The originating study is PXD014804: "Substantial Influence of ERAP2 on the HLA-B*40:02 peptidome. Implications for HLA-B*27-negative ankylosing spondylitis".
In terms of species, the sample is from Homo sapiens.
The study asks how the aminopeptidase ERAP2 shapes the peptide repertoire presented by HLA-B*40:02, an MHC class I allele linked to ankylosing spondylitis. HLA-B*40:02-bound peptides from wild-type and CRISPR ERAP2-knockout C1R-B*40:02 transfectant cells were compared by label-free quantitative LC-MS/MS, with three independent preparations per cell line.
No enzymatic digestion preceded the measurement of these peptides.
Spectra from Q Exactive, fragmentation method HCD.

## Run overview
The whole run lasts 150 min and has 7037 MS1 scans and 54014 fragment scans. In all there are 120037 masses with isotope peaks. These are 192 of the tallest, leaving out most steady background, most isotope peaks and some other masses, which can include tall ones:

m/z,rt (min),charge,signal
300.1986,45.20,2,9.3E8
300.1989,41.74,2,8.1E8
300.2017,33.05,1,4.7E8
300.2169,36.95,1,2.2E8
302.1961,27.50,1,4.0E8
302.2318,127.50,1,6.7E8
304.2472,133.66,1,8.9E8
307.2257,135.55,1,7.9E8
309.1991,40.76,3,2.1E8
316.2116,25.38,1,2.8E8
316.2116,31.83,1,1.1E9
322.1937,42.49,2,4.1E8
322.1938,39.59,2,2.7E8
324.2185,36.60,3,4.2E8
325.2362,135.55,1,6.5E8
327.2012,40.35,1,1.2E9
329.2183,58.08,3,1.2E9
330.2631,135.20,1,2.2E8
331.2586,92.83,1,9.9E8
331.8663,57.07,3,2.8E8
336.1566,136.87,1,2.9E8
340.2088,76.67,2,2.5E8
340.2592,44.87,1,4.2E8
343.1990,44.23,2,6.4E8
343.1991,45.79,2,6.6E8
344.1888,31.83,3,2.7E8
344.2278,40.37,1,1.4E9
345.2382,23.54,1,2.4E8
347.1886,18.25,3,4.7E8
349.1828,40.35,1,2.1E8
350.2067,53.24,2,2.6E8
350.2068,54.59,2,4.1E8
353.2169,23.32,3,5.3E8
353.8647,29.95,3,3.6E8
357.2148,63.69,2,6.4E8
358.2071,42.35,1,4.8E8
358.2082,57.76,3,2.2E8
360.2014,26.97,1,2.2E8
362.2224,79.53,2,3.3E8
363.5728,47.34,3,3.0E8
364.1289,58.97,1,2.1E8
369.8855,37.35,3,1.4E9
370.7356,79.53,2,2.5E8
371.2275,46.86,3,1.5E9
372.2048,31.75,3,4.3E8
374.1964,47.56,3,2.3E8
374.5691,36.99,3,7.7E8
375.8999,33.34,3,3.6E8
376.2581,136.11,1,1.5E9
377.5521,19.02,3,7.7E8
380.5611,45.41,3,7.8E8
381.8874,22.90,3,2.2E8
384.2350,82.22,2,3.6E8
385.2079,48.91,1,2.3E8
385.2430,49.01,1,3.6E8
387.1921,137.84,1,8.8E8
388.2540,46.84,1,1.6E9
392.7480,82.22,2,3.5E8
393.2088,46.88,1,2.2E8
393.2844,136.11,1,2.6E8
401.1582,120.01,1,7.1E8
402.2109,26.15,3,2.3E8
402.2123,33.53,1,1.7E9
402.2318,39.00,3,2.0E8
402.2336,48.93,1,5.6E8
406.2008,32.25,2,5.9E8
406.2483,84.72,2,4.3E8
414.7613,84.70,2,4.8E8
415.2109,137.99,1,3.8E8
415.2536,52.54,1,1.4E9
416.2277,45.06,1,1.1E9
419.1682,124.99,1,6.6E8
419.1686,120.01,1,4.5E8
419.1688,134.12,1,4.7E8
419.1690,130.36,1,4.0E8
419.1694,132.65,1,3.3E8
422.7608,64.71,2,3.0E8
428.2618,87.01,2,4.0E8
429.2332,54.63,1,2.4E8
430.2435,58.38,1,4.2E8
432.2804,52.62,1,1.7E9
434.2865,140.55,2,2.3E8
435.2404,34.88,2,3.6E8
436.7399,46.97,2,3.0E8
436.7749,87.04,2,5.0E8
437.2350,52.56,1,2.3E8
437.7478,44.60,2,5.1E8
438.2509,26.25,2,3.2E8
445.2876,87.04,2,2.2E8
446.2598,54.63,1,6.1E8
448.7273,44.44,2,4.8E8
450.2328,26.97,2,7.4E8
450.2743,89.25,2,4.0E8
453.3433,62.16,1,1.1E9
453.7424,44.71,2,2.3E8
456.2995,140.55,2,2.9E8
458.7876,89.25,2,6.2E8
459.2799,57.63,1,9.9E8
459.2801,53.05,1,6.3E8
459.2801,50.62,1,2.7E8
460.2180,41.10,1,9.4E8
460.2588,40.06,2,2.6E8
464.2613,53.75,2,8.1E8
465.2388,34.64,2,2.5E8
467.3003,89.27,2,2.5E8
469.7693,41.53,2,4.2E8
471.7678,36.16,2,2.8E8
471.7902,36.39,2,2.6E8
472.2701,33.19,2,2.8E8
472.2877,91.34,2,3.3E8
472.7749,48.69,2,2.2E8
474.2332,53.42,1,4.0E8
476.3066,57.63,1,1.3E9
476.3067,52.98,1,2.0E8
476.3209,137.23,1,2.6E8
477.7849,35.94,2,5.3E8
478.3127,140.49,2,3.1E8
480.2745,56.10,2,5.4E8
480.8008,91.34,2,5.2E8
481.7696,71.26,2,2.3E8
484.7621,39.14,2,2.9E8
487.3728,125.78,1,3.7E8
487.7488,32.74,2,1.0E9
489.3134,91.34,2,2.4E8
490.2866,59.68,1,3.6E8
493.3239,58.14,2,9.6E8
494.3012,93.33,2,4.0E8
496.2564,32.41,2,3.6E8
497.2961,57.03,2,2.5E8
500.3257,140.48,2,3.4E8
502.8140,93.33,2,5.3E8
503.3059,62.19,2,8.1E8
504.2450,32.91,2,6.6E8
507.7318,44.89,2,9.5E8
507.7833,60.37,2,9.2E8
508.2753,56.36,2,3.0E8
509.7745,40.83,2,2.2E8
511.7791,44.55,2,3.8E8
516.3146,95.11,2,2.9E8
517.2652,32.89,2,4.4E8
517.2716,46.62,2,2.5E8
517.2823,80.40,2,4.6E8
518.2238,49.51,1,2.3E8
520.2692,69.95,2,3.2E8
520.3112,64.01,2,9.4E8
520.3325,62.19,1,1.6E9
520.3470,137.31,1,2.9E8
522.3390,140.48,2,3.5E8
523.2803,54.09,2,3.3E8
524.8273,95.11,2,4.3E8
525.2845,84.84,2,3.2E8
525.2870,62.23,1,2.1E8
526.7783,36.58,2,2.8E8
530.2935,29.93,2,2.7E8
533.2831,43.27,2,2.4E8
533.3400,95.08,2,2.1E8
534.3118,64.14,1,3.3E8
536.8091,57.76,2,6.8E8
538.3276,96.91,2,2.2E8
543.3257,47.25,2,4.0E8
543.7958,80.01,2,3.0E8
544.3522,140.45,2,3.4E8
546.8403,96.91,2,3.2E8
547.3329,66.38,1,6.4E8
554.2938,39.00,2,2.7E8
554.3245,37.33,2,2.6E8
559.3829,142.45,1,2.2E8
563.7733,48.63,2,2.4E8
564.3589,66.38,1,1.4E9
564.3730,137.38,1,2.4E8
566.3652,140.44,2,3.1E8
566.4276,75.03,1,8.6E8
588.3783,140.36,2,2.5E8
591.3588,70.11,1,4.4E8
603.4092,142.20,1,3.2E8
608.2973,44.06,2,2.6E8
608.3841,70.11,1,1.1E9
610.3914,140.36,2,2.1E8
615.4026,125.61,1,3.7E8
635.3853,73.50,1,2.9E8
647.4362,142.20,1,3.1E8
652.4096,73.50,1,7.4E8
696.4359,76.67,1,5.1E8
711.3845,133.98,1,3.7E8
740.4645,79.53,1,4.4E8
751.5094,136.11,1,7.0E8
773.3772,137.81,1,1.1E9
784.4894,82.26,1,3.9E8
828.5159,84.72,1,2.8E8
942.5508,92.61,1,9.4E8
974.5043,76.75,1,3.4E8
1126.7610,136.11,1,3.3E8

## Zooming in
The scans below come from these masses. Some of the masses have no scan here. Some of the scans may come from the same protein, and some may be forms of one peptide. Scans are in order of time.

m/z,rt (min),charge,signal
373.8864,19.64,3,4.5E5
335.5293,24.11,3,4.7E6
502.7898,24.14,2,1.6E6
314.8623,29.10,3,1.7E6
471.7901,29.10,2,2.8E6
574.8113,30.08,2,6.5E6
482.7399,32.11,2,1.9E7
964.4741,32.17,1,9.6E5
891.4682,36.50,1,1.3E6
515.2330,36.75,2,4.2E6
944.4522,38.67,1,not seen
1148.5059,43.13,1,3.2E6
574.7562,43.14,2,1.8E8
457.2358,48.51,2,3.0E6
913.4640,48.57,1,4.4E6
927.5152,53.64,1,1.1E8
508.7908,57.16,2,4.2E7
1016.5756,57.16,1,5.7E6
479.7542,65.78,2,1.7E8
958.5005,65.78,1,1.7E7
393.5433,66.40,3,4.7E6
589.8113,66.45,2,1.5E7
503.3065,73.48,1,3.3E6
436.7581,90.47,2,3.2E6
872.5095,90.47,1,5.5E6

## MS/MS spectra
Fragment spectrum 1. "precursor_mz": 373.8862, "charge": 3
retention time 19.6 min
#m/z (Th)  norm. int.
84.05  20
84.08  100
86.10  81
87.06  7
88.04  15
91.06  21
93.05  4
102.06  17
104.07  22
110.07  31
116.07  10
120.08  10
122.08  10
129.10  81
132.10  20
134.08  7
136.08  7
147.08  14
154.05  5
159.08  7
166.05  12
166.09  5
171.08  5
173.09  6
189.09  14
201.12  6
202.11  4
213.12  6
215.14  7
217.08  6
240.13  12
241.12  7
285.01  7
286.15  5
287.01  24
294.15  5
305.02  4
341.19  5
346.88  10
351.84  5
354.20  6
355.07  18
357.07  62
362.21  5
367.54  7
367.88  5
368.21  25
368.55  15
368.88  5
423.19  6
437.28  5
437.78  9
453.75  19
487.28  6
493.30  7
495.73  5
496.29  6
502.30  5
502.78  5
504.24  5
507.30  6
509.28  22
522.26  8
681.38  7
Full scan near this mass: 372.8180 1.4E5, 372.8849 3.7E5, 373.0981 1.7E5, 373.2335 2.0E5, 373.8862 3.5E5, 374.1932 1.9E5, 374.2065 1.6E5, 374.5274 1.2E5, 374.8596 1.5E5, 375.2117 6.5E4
Labelled peaks: {"y1 +M[Oxidation]": 166.05, "y2 +K": 294.15, "y3 +E": 423.19, "y4 +V": 522.26, "y4-H2O": 504.24, "y8-H2O++": 487.28, "b2-H2O": 240.13, "b2-NH3": 241.12, "b3-NH3": 354.20, "precursor-H2O+++": 367.88, "precursor-NH3+++": 368.21, "imm(E-H2O)": 84.05, "imm(K-NH3)": 84.08, "imm(L/I)": 86.10, "imm(E)": 102.06}
Sequence: KEIVKVEKM[Oxidation] (confident)
Source protein: von Willebrand factor A domain-containing protein 8 (VWA8, A3KMH1)

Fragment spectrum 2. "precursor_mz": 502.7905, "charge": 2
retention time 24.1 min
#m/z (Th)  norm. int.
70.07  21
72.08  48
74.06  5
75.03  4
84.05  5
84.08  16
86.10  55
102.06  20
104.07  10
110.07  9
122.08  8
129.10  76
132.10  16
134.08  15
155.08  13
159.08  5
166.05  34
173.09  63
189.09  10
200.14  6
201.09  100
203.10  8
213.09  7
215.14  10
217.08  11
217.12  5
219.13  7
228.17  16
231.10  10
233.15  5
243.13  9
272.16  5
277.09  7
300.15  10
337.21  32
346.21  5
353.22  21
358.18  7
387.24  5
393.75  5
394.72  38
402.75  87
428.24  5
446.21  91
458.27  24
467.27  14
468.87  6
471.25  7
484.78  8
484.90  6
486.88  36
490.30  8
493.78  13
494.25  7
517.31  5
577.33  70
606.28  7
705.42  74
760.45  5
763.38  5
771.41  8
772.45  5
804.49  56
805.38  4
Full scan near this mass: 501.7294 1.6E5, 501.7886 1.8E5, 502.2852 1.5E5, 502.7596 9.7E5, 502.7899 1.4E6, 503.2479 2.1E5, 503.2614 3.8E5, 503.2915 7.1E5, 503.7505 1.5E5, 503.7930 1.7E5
Labelled peaks: {"y1 +L": 132.10, "y2 +T": 233.15, "y4 +RT": 490.30, "y5 +S": 577.33, "y6 +K": 705.42, "y6++": 353.22, "y7 +V": 804.49, "y7++": 402.75, "y8++ +E": 467.27, "b2 +AE": 201.09, "b3 +V": 300.15, "y2-H2O": 215.14, "y7-H2O++": 393.75, "y8-H2O++": 458.27, "b8-H2O++": 428.24, "a2": 173.09, "a3": 272.16, "TT internal": 203.10, "VK internal": 228.17, "imm(V)": 72.08, "imm(T)": 74.06, "imm(E-H2O)": 84.05, "imm(K-NH3)": 84.08, "imm(L/I)": 86.10, "imm(E)": 102.06}
Sequence: AEVKSRTTL (confident)
Source protein: Apoptosis-inducing factor 1, mitochondrial (AIFM1, O95831)

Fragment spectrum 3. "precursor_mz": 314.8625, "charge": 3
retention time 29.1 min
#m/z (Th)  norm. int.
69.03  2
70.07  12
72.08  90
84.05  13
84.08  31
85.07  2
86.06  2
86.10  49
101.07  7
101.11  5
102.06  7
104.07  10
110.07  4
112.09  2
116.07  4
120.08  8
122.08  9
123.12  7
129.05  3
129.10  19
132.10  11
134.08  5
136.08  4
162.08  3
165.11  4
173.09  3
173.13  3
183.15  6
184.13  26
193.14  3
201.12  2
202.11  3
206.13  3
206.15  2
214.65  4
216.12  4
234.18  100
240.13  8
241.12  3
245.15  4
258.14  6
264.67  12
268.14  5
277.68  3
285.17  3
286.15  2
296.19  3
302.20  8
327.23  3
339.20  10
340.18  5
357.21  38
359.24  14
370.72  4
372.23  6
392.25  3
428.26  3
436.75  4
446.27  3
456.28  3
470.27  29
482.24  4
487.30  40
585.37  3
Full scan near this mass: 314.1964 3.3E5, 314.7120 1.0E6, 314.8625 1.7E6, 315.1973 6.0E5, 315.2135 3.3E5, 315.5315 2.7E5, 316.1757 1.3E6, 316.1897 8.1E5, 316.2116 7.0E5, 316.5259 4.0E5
Labelled peaks: {"y1 +L": 132.10, "y3 +RA": 359.24, "y4 +Q": 487.30, "b2 +KE": 258.14, "b3 +V": 357.21, "b4 +V": 456.28, "b6++ +QR": 370.72, "y4-NH3": 470.27, "b2-H2O": 240.13, "b2-NH3": 241.12, "b3-H2O": 339.20, "b3-NH3": 340.18, "a1": 101.11, "QR internal": 285.17, "imm(V)": 72.08, "imm(E-H2O)": 84.05, "imm(K-NH3)": 84.08, "imm(L/I)": 86.10, "imm(Q)": 101.07, "imm(E)": 102.06, "imm(R-NH3)": 112.09}
Sequence: KEVVQRAL (confident)
Source protein: Tetratricopeptide repeat protein 27 (TTC27, Q6P3X3)

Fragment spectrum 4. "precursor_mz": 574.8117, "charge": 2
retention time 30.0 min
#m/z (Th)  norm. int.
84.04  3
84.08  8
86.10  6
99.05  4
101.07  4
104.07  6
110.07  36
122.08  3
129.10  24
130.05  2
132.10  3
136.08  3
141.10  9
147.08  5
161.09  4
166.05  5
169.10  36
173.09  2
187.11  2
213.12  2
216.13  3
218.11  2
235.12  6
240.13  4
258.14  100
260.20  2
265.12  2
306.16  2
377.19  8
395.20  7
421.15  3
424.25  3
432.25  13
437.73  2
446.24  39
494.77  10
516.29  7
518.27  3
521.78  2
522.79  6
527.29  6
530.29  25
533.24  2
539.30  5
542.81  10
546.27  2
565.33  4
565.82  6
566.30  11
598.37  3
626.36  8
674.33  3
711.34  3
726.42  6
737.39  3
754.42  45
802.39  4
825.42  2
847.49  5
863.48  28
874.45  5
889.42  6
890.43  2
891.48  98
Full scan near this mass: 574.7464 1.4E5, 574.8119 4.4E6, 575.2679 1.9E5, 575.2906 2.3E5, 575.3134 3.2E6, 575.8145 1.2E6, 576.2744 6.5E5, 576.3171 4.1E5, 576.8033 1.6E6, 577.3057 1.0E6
Labelled peaks: {"y2 +AA": 161.09, "y3 +P": 258.14, "y4 +H": 395.20, "b4": 527.29, "b5 +V": 626.36, "b6 +Q": 754.42, "b7 +H": 891.48, "b7++": 446.24, "b8++ +P": 494.77, "b9++ +A": 530.29, "y3-H2O": 240.13, "y4-H2O": 377.19, "b6-NH3": 737.39, "b7-NH3": 874.45, "b7-NH3++": 437.73, "b9-NH3++": 521.78, "a5": 598.37, "a6": 726.42, "a7": 863.48, "precursor-NH3++": 566.30, "PA-CO internal": 141.10, "PA internal": 169.10, "HP internal": 235.12, "HPA internal": 306.16, "imm(E-H2O)": 84.04, "imm(L/I)": 86.10, "imm(Q)": 101.07, "imm(H)": 110.07}
Sequence: REIQVQHPAA (confident)
Source protein: T-complex protein 1 subunit gamma (CCT3, P49368)

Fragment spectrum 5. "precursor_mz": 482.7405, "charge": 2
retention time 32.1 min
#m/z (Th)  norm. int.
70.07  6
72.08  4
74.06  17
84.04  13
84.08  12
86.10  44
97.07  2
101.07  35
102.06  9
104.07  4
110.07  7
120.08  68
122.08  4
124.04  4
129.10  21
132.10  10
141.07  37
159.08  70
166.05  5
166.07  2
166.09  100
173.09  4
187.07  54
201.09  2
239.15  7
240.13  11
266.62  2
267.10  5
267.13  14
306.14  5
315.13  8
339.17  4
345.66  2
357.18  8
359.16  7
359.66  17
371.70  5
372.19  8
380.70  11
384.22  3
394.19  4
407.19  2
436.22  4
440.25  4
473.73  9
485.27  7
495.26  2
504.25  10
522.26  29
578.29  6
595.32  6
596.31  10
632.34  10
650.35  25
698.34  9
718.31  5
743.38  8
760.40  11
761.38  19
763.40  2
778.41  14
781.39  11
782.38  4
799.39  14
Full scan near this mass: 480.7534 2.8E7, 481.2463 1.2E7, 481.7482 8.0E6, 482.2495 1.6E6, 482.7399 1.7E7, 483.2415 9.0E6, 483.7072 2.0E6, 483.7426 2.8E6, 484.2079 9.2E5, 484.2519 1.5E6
Labelled peaks: {"y1 +F": 166.09, "y2 +T": 267.13, "y5 +PTG": 522.26, "y6 +K": 650.35, "y7 +Q": 778.41, "b2 +GE": 187.07, "b3 +Q": 315.13, "b7": 698.34, "b8 +T": 799.39, "y3-H2O": 306.14, "y4-H2O": 407.19, "y5-H2O": 504.25, "y6-H2O": 632.34, "y7-H2O": 760.40, "y7-NH3": 761.38, "y7-H2O++": 380.70, "b8-H2O": 781.39, "a2": 159.08, "precursor-H2O++": 473.73, "PTGT internal": 357.18, "KPTG internal": 384.22, "imm(P)": 70.07, "imm(T)": 74.06, "imm(E-H2O)": 84.04, "imm(K-NH3)": 84.08, "imm(Q)": 101.07, "imm(E)": 102.06, "imm(F)": 120.08}
Sequence: GEQKPTGTF (confident)
Source protein: Nuclear pore complex protein Nup214 (NUP214, P35658)

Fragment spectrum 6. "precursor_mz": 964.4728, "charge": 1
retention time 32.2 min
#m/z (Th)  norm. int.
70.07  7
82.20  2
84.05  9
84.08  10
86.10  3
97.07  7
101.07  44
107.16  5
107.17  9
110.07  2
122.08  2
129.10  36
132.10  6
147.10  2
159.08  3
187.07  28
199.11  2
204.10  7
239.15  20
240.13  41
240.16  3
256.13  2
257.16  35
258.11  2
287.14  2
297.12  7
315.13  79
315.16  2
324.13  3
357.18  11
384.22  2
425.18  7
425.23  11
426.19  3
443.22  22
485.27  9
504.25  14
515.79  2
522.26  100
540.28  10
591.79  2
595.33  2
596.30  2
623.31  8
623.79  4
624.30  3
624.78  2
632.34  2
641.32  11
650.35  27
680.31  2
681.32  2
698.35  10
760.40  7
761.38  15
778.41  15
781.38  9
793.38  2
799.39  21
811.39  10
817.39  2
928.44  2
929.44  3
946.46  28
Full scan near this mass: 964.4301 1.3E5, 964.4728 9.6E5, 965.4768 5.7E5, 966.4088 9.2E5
The same neutral mass as scan 5, in a different charge state and at about the same time. The peaks in common include that scan's b2, b3, b7, b8, y5, y6 and y7.
Labelled peaks: {"y5": 522.26, "y6 +K": 650.35, "y7 +Q": 778.41, "b2 +GE": 187.07, "b3 +Q": 315.13, "b4 +K": 443.22, "b5 +P": 540.28, "b6 +T": 641.32, "b7 +G": 698.35, "b8 +T": 799.39, "y5-H2O": 504.25, "y6-H2O": 632.34, "y7-H2O": 760.40, "y7-NH3": 761.38, "b6-NH3": 624.30, "b7-NH3": 681.32, "b8-H2O": 781.38, "a2": 159.08, "a3": 287.14, "precursor-H2O": 946.46, "PT internal": 199.11, "PTG internal": 256.13, "QK internal": 257.16, "EQ internal": 258.11, "PTGT internal": 357.18, "KPTG internal": 384.22, "imm(P)": 70.07, "imm(E-H2O)": 84.05, "imm(K-NH3)": 84.08, "imm(Q)": 101.07}
Sequence: GEQKPTGTF (confident)
Source protein: Nuclear pore complex protein Nup214 (NUP214, P35658)

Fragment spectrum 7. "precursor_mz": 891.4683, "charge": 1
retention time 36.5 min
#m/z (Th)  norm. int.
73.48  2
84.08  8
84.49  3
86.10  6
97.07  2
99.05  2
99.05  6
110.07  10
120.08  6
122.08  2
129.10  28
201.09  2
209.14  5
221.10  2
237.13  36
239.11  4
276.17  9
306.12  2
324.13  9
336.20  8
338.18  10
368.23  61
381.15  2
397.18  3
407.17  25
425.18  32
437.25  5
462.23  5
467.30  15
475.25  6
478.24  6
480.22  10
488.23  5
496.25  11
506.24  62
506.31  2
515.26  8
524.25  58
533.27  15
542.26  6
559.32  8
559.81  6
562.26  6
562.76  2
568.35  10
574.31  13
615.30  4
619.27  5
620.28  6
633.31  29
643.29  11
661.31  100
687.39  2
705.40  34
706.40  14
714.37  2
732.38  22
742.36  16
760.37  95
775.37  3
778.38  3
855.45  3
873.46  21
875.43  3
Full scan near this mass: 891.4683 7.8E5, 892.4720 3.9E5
Labelled peaks: {"y3 +HVL": 368.23, "y4 +V": 467.30, "y5 +T": 568.35, "y6 +H": 705.40, "b3 +ADH": 324.13, "b4 +T": 425.18, "b5 +V": 524.25, "b6 +H": 661.31, "b7 +V": 760.37, "y6-H2O": 687.39, "b4-H2O": 407.17, "b5-H2O": 506.24, "b6-H2O": 643.29, "b7-H2O": 742.36, "a4": 397.18, "a5": 496.25, "a6": 633.31, "a7": 732.38, "precursor-H2O": 873.46, "VH-CO internal": 209.14, "HT-H2O internal": 221.10, "VH internal": 237.13, "HT internal": 239.11, "VHV internal": 336.20, "HTV internal": 338.18, "TVHV internal": 437.25, "HTVH internal": 475.25, "imm(L/I)": 86.10, "imm(H)": 110.07}
Sequence: ADHTVHVL (confident)
Source protein: Rho GTPase-activating protein 11A (ARHGAP11A, Q6P4F7) (or a close relative)

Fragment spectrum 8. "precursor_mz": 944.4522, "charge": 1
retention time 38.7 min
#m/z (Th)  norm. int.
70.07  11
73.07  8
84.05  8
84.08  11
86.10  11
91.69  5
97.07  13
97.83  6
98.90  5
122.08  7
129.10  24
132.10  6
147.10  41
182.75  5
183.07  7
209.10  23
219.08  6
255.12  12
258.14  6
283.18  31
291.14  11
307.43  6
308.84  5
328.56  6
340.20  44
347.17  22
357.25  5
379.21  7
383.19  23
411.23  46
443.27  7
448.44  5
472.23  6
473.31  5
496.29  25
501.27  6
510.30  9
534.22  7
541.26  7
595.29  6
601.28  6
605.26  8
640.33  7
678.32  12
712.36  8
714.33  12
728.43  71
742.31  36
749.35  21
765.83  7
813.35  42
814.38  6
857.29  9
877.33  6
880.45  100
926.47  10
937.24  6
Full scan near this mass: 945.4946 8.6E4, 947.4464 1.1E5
Labelled peaks: {"y1 +L": 132.10, "y3 +HA": 340.20, "y4 +A": 411.23, "y5 +V": 510.30, "b5": 534.22, "b6 +A": 605.26, "b7 +H": 742.31, "b8 +A": 813.35, "b6-CH4SO": 541.26, "b7-CH4SO": 678.32, "b8-CH4SO": 749.35, "a7": 714.33, "precursor-CH4SO": 880.45, "AVAH internal": 379.21, "imm(E-H2O)": 84.05, "imm(L/I)": 86.10}
Sequence: SEM[Oxidation]AVAHAL (confident)
Source protein: T-complex protein 1 subunit gamma (CCT3, P49368)

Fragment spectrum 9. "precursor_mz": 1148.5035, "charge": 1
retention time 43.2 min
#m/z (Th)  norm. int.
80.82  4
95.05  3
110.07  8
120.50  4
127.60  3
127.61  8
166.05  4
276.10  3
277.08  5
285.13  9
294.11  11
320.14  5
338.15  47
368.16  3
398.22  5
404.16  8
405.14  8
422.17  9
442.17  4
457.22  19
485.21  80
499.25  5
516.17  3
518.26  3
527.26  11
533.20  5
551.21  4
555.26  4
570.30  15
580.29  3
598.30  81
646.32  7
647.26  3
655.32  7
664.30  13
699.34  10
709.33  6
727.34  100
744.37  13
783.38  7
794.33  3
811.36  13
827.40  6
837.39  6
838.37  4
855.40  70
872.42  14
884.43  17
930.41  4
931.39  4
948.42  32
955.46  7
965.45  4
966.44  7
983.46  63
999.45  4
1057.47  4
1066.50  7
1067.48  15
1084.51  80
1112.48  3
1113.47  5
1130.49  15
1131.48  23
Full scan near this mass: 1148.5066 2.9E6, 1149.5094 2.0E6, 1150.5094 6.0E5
Labelled peaks: {"y1 +M[Oxidation]": 166.05, "y2 +Q": 294.11, "y3 +Q": 422.17, "y4 +E": 551.21, "y5 +L": 664.30, "y6 +F": 811.36, "y7 +H": 948.42, "b3 +AEH": 338.15, "b4 +F": 485.21, "b5 +L": 598.30, "b6 +E": 727.34, "b7 +Q": 855.40, "b8 +Q": 983.46, "y2-H2O": 276.10, "y3-H2O": 404.16, "y4-H2O": 533.20, "y5-NH3": 647.26, "y6-NH3": 794.33, "y7-CH4SO": 884.43, "y7-H2O": 930.41, "y7-NH3": 931.39, "b5-H2O": 580.29, "b6-H2O": 709.33, "b7-H2O": 837.39, "b7-NH3": 838.37, "b8-H2O": 965.45, "b8-NH3": 966.44, "a4": 457.22, "a5": 570.30, "a6": 699.34, "a7": 827.40, "a8": 955.46, "precursor-CH4SO": 1084.51, "precursor-H2O": 1130.49, "precursor-NH3": 1131.48, "HF internal": 285.13, "HFL internal": 398.22, "LEQQ internal": 499.25, "FLEQ internal": 518.26, "EHFL internal": 527.26, "imm(H)": 110.07}
Sequence: AEHFLEQQM[Oxidation] (confident)
Source protein: T-complex protein 1 subunit gamma (CCT3, P49368)

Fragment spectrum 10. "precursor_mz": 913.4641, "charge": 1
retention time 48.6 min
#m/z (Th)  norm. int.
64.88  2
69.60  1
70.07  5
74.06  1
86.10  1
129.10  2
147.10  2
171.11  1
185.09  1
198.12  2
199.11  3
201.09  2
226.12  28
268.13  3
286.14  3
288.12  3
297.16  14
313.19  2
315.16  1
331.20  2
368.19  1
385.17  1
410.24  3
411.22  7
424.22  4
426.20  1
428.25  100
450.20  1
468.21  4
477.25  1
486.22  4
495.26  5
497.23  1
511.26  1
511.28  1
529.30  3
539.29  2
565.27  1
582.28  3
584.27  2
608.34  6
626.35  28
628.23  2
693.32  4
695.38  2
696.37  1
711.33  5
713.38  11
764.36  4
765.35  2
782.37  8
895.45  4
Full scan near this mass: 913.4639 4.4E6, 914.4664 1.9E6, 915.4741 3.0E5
Labelled peaks: {"y3 +QAL": 331.20, "y4 +P": 428.25, "y5 +T": 529.30, "y6 +P": 626.35, "y7 +S": 713.38, "b2 +AE": 201.09, "b3 +S": 288.12, "b4 +P": 385.17, "b5 +T": 486.22, "b7 +PQ": 711.33, "b8 +A": 782.37, "y3-H2O": 313.19, "y4-H2O": 410.24, "y4-NH3": 411.22, "y5-H2O": 511.28, "y6-H2O": 608.34, "y7-H2O": 695.38, "b5-H2O": 468.21, "b6-H2O": 565.27, "b7-H2O": 693.32, "b8-H2O": 764.36, "precursor-H2O": 895.45, "PT-CO internal": 171.11, "SP internal": 185.09, "PQ-CO internal": 198.12, "PT internal": 199.11, "PQ internal": 226.12, "SPT-H2O internal": 268.13, "SPT internal": 286.14, "PQA internal": 297.16, "PTPQ internal": 424.22, "PTPQA internal": 495.26, "imm(P)": 70.07, "imm(T)": 74.06, "imm(L/I)": 86.10}
Sequence: AESPTPQAL (confident)
Source protein: Uroporphyrinogen-III synthase (Mgu, P10746)

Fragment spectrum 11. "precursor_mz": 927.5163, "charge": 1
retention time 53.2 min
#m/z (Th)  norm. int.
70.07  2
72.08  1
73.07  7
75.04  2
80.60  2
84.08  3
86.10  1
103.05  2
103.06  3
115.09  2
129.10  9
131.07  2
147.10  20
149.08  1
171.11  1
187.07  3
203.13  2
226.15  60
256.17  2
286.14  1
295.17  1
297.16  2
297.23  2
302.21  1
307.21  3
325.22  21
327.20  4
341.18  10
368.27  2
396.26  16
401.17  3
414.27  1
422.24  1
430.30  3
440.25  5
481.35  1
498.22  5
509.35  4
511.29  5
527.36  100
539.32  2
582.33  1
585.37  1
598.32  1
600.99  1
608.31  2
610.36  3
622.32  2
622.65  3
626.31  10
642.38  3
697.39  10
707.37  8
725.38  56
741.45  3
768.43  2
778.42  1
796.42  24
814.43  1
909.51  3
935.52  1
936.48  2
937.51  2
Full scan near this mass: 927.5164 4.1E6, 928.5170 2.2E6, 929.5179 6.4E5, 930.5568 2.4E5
Labelled peaks: {"y3 +VAL": 302.21, "y4 +K": 430.30, "y5 +P": 527.36, "y6 +D": 642.38, "y7 +V": 741.45, "b2 +GE": 187.07, "b3 +V": 286.14, "b4 +D": 401.17, "b5 +P": 498.22, "b6 +K": 626.31, "b7 +V": 725.38, "b8 +A": 796.42, "b6-H2O": 608.31, "b7-H2O": 707.37, "a6": 598.32, "a7": 697.39, "a8": 768.43, "precursor-H2O": 909.51, "VA internal": 171.11, "PK internal": 226.15, "PKV internal": 325.22, "DPK internal": 341.18, "PKVA internal": 396.26, "VDPK internal": 440.25, "imm(P)": 70.07, "imm(V)": 72.08, "imm(K-NH3)": 84.08, "imm(L/I)": 86.10}
Sequence: GEVDPKVAL (confident)
Source protein: NADH dehydrogenase [ubiquinone] 1 beta subcomplex subunit 7 (NDUFB7, P17568)

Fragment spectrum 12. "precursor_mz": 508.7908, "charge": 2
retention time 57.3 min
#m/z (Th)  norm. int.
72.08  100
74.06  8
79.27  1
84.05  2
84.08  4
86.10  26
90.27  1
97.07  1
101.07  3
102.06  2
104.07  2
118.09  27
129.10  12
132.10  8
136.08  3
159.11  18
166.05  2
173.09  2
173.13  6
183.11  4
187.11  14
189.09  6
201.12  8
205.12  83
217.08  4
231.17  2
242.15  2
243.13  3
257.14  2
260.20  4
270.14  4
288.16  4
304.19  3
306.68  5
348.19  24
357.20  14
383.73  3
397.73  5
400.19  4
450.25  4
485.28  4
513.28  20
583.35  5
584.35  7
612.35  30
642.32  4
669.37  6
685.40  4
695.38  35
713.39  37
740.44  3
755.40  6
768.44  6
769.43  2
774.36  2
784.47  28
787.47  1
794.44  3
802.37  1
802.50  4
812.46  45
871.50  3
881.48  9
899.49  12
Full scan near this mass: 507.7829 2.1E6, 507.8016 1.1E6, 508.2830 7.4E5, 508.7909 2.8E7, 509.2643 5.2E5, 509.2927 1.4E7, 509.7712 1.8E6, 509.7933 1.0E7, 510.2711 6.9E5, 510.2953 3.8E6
Labelled peaks: {"y1 +V": 118.09, "y2 +S": 205.12, "y3 +V": 304.19, "b3 +RDQ": 400.19, "b4 +I": 513.28, "b4++": 257.14, "b5 +V": 612.35, "b5++": 306.68, "b6 +T": 713.39, "b6++": 357.20, "b7 +V": 812.46, "b8 +S": 899.49, "b8++": 450.25, "y2-H2O": 187.11, "b6-H2O": 695.38, "b6-H2O++": 348.19, "b7-H2O": 794.44, "b7-H2O++": 397.73, "b8-H2O": 881.48, "a4": 485.28, "a5": 584.35, "a6": 685.40, "a7": 784.47, "a8": 871.50, "VT-CO internal": 173.13, "VT-H2O internal": 183.11, "VT internal": 201.12, "QI internal": 242.15, "TVS-H2O internal": 270.14, "TVS internal": 288.16, "imm(V)": 72.08, "imm(T)": 74.06, "imm(Q-NH3)": 84.05, "imm(L/I)": 86.10, "imm(Q)": 101.07}
Sequence: RDQIVTVSV (confident)
Source protein: Endogenous retrovirus group K member 21 Env polyprotein (ERVK-21, P61565) (or a close relative)

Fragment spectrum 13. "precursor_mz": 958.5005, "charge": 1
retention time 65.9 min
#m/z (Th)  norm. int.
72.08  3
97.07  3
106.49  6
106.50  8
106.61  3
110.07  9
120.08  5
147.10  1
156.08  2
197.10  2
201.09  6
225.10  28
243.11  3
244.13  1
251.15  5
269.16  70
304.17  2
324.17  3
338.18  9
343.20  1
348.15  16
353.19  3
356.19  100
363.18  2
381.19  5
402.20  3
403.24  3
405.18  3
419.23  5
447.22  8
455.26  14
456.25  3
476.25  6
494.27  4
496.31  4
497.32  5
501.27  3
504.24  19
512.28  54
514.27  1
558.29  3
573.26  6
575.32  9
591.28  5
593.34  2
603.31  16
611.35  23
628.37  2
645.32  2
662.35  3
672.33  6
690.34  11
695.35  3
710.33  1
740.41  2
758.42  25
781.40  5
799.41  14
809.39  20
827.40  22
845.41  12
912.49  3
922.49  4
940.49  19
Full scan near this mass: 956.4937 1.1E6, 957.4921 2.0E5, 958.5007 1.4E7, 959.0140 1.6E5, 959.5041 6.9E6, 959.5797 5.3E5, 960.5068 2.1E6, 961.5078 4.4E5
Labelled peaks: {"y2 +HL": 269.16, "y3 +S": 356.19, "y4 +V": 455.26, "y5 +G": 512.28, "y6 +V": 611.35, "y7 +F": 758.42, "b2 +AE": 201.09, "b3 +F": 348.15, "b4 +V": 447.22, "b5 +G": 504.24, "b6 +V": 603.31, "b7 +S": 690.34, "b8 +H": 827.40, "y2-H2O": 251.15, "y3-H2O": 338.18, "y5-H2O": 494.27, "y6-H2O": 593.34, "y7-H2O": 740.41, "b7-H2O": 672.33, "b8-H2O": 809.39, "a4": 419.23, "a5": 476.25, "a6": 575.32, "a7": 662.35, "a8": 799.41, "precursor-H2O": 940.49, "SH-CO internal": 197.10, "SH internal": 225.10, "GVS internal": 244.13, "FVG internal": 304.17, "VSH internal": 324.17, "VGVS internal": 343.20, "GVSH internal": 381.19, "FVGV internal": 403.24, "imm(V)": 72.08, "imm(H)": 110.07, "imm(F)": 120.08}
Sequence: AEFVGVSHL (confident)
Source protein: RNA-binding protein NOB1 (NOB1, Q9ULX3)

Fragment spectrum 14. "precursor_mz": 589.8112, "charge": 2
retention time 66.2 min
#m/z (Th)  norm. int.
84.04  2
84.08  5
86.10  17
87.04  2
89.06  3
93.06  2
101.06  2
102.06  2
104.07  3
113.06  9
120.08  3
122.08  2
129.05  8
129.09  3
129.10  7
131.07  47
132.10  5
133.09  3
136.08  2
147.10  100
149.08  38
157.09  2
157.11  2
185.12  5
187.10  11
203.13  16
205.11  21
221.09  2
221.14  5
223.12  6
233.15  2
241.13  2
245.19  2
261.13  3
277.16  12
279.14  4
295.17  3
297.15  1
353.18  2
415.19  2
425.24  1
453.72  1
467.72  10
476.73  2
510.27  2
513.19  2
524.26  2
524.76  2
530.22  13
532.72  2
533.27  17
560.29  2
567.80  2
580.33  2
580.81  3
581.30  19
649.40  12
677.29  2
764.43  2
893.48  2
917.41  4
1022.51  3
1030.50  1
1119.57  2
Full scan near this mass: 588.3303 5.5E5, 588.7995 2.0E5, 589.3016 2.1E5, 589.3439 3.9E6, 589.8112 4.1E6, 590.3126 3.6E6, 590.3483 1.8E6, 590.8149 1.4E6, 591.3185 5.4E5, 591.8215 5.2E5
Labelled peaks: {"y1 +L": 132.10, "y2 +I": 245.19, "y5 +FTR": 649.40, "y6 +D": 764.43, "y7 +E": 893.48, "y8 +E": 1022.51, "b3 +REE": 415.19, "b4 +D": 530.22, "b5 +F": 677.29, "b7++ +TR": 467.72, "b8++ +I": 524.26, "b4-NH3": 513.19, "b7-NH3": 917.41, "b8-NH3": 1030.50, "precursor-H2O++": 580.81, "precursor-NH3++": 581.30, "imm(E-H2O)": 84.04, "imm(L/I)": 86.10, "imm(E)": 102.06, "imm(F)": 120.08}
Sequence: REEDFTRIL (confident)
Source protein: T-complex protein 1 subunit gamma (CCT3, P49368)

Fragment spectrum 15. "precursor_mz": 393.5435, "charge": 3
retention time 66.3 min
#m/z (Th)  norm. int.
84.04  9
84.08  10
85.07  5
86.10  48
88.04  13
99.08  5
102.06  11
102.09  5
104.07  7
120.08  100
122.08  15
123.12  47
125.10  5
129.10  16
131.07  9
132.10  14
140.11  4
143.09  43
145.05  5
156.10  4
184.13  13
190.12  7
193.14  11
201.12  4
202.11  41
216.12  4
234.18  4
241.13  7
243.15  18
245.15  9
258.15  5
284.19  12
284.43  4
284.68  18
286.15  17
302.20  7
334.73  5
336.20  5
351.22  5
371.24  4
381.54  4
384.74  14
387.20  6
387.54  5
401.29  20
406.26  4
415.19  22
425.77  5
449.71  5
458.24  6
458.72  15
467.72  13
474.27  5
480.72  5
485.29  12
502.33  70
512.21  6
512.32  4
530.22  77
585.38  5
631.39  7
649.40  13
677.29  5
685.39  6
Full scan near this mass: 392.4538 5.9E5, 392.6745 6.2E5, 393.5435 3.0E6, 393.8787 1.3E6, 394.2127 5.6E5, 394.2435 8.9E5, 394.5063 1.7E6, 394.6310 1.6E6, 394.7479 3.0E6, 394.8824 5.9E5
The same neutral mass as scan 14, at another charge and at about the same time. The peaks in common include scan 14's b3, b4, b5, b7++, y1 and y5.
Labelled peaks: {"y1 +L": 132.10, "y3 +RI": 401.29, "y4 +T": 502.33, "y5 +F": 649.40, "b2 +RE": 286.15, "b3 +E": 415.19, "b4 +D": 530.22, "b5 +F": 677.29, "b7++ +TR": 467.72, "y5-H2O": 631.39, "b4-H2O": 512.21, "b7-H2O++": 458.72, "a2": 258.15, "a3": 387.20, "precursor-H2O+++": 387.54, "imm(E-H2O)": 84.04, "imm(L/I)": 86.10, "imm(D)": 88.04, "imm(E)": 102.06, "imm(F)": 120.08}
Sequence: REEDFTRIL (confident)
Source protein: T-complex protein 1 subunit gamma (CCT3, P49368)

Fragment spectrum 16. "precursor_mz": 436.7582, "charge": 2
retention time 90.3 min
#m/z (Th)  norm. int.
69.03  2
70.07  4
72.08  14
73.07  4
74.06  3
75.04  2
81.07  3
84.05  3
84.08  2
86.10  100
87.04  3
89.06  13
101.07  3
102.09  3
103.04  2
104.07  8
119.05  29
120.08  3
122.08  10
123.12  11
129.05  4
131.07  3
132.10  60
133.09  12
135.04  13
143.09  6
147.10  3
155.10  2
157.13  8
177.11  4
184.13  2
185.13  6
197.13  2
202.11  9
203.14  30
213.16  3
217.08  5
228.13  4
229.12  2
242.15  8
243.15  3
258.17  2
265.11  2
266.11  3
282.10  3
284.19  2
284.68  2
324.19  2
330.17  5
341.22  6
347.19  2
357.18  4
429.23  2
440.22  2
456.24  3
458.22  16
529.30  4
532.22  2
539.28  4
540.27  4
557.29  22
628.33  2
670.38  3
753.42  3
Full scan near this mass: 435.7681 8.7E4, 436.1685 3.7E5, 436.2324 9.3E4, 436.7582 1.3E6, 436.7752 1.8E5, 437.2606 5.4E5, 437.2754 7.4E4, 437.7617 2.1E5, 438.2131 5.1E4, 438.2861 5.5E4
Labelled peaks: {"y1 +L": 132.10, "y2 +A": 203.14, "b2 +TD": 217.08, "b3 +I": 330.17, "b4 +Q": 458.22, "b5 +V": 557.29, "b6 +L": 670.38, "y2-H2O": 185.13, "b4-H2O": 440.22, "b5-H2O": 539.28, "b5-NH3": 540.27, "a1": 74.06, "VL internal": 213.16, "QV internal": 228.13, "DI internal": 229.12, "IQ internal": 242.15, "IQV internal": 341.22, "DIQ internal": 357.18, "DIQV internal": 456.24, "imm(V)": 72.08, "imm(Q-NH3)": 84.05, "imm(L/I)": 86.10, "imm(Q)": 101.07}
Sequence: TDIQVLAL (probable)
Source protein: RNA-binding protein NOB1 (NOB1, Q9ULX3)

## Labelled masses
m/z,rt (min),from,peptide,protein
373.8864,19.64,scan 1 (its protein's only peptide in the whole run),KEIVKVEKM[Oxidation],VWA8 (rests on one peptide)
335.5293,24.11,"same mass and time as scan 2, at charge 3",AEVKSRTTL,AIFM1
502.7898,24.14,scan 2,AEVKSRTTL,AIFM1
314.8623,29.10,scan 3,KEVVQRAL,TTC27
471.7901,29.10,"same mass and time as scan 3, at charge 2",KEVVQRAL,TTC27
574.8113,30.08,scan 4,REIQVQHPAA,CCT3
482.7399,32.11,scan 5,GEQKPTGTF,NUP214
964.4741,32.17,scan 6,GEQKPTGTF,NUP214
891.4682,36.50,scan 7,ADHTVHVL,ARHGAP11A (or a close relative)
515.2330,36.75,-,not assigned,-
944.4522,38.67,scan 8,SEM[Oxidation]AVAHAL,CCT3
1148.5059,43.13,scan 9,AEHFLEQQM[Oxidation],CCT3
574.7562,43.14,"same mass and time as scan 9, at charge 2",AEHFLEQQM[Oxidation],CCT3
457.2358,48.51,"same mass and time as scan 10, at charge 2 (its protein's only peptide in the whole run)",AESPTPQAL,Mgu (rests on one peptide)
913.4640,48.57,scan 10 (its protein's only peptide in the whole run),AESPTPQAL,Mgu (rests on one peptide)
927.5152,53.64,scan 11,GEVDPKVAL,NDUFB7
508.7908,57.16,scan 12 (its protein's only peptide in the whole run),RDQIVTVSV,ERVK-21 (or a close relative) (rests on one peptide)
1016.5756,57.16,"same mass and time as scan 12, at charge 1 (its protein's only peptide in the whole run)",RDQIVTVSV,ERVK-21 (or a close relative) (rests on one peptide)
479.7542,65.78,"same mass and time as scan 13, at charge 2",AEFVGVSHL,NOB1
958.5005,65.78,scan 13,AEFVGVSHL,NOB1
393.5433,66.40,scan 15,REEDFTRIL,CCT3
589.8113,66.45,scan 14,REEDFTRIL,CCT3
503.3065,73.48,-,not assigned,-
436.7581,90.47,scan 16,TDIQVLAL,NOB1
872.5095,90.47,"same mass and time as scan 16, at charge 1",TDIQVLAL,NOB1

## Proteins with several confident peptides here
- Scans 4, 8, 9, 14 and 15: 4 peptides of T-complex protein 1 subunit gamma (CCT3, P49368). These scans cover residues 68-77, 109-117, 260-268 and 414-422 of its 545 residues.
- Scans 13 and 16: 2 peptides of RNA-binding protein NOB1 (NOB1, Q9ULX3). These scans cover residues 82-89 and 95-103 of its 412 residues.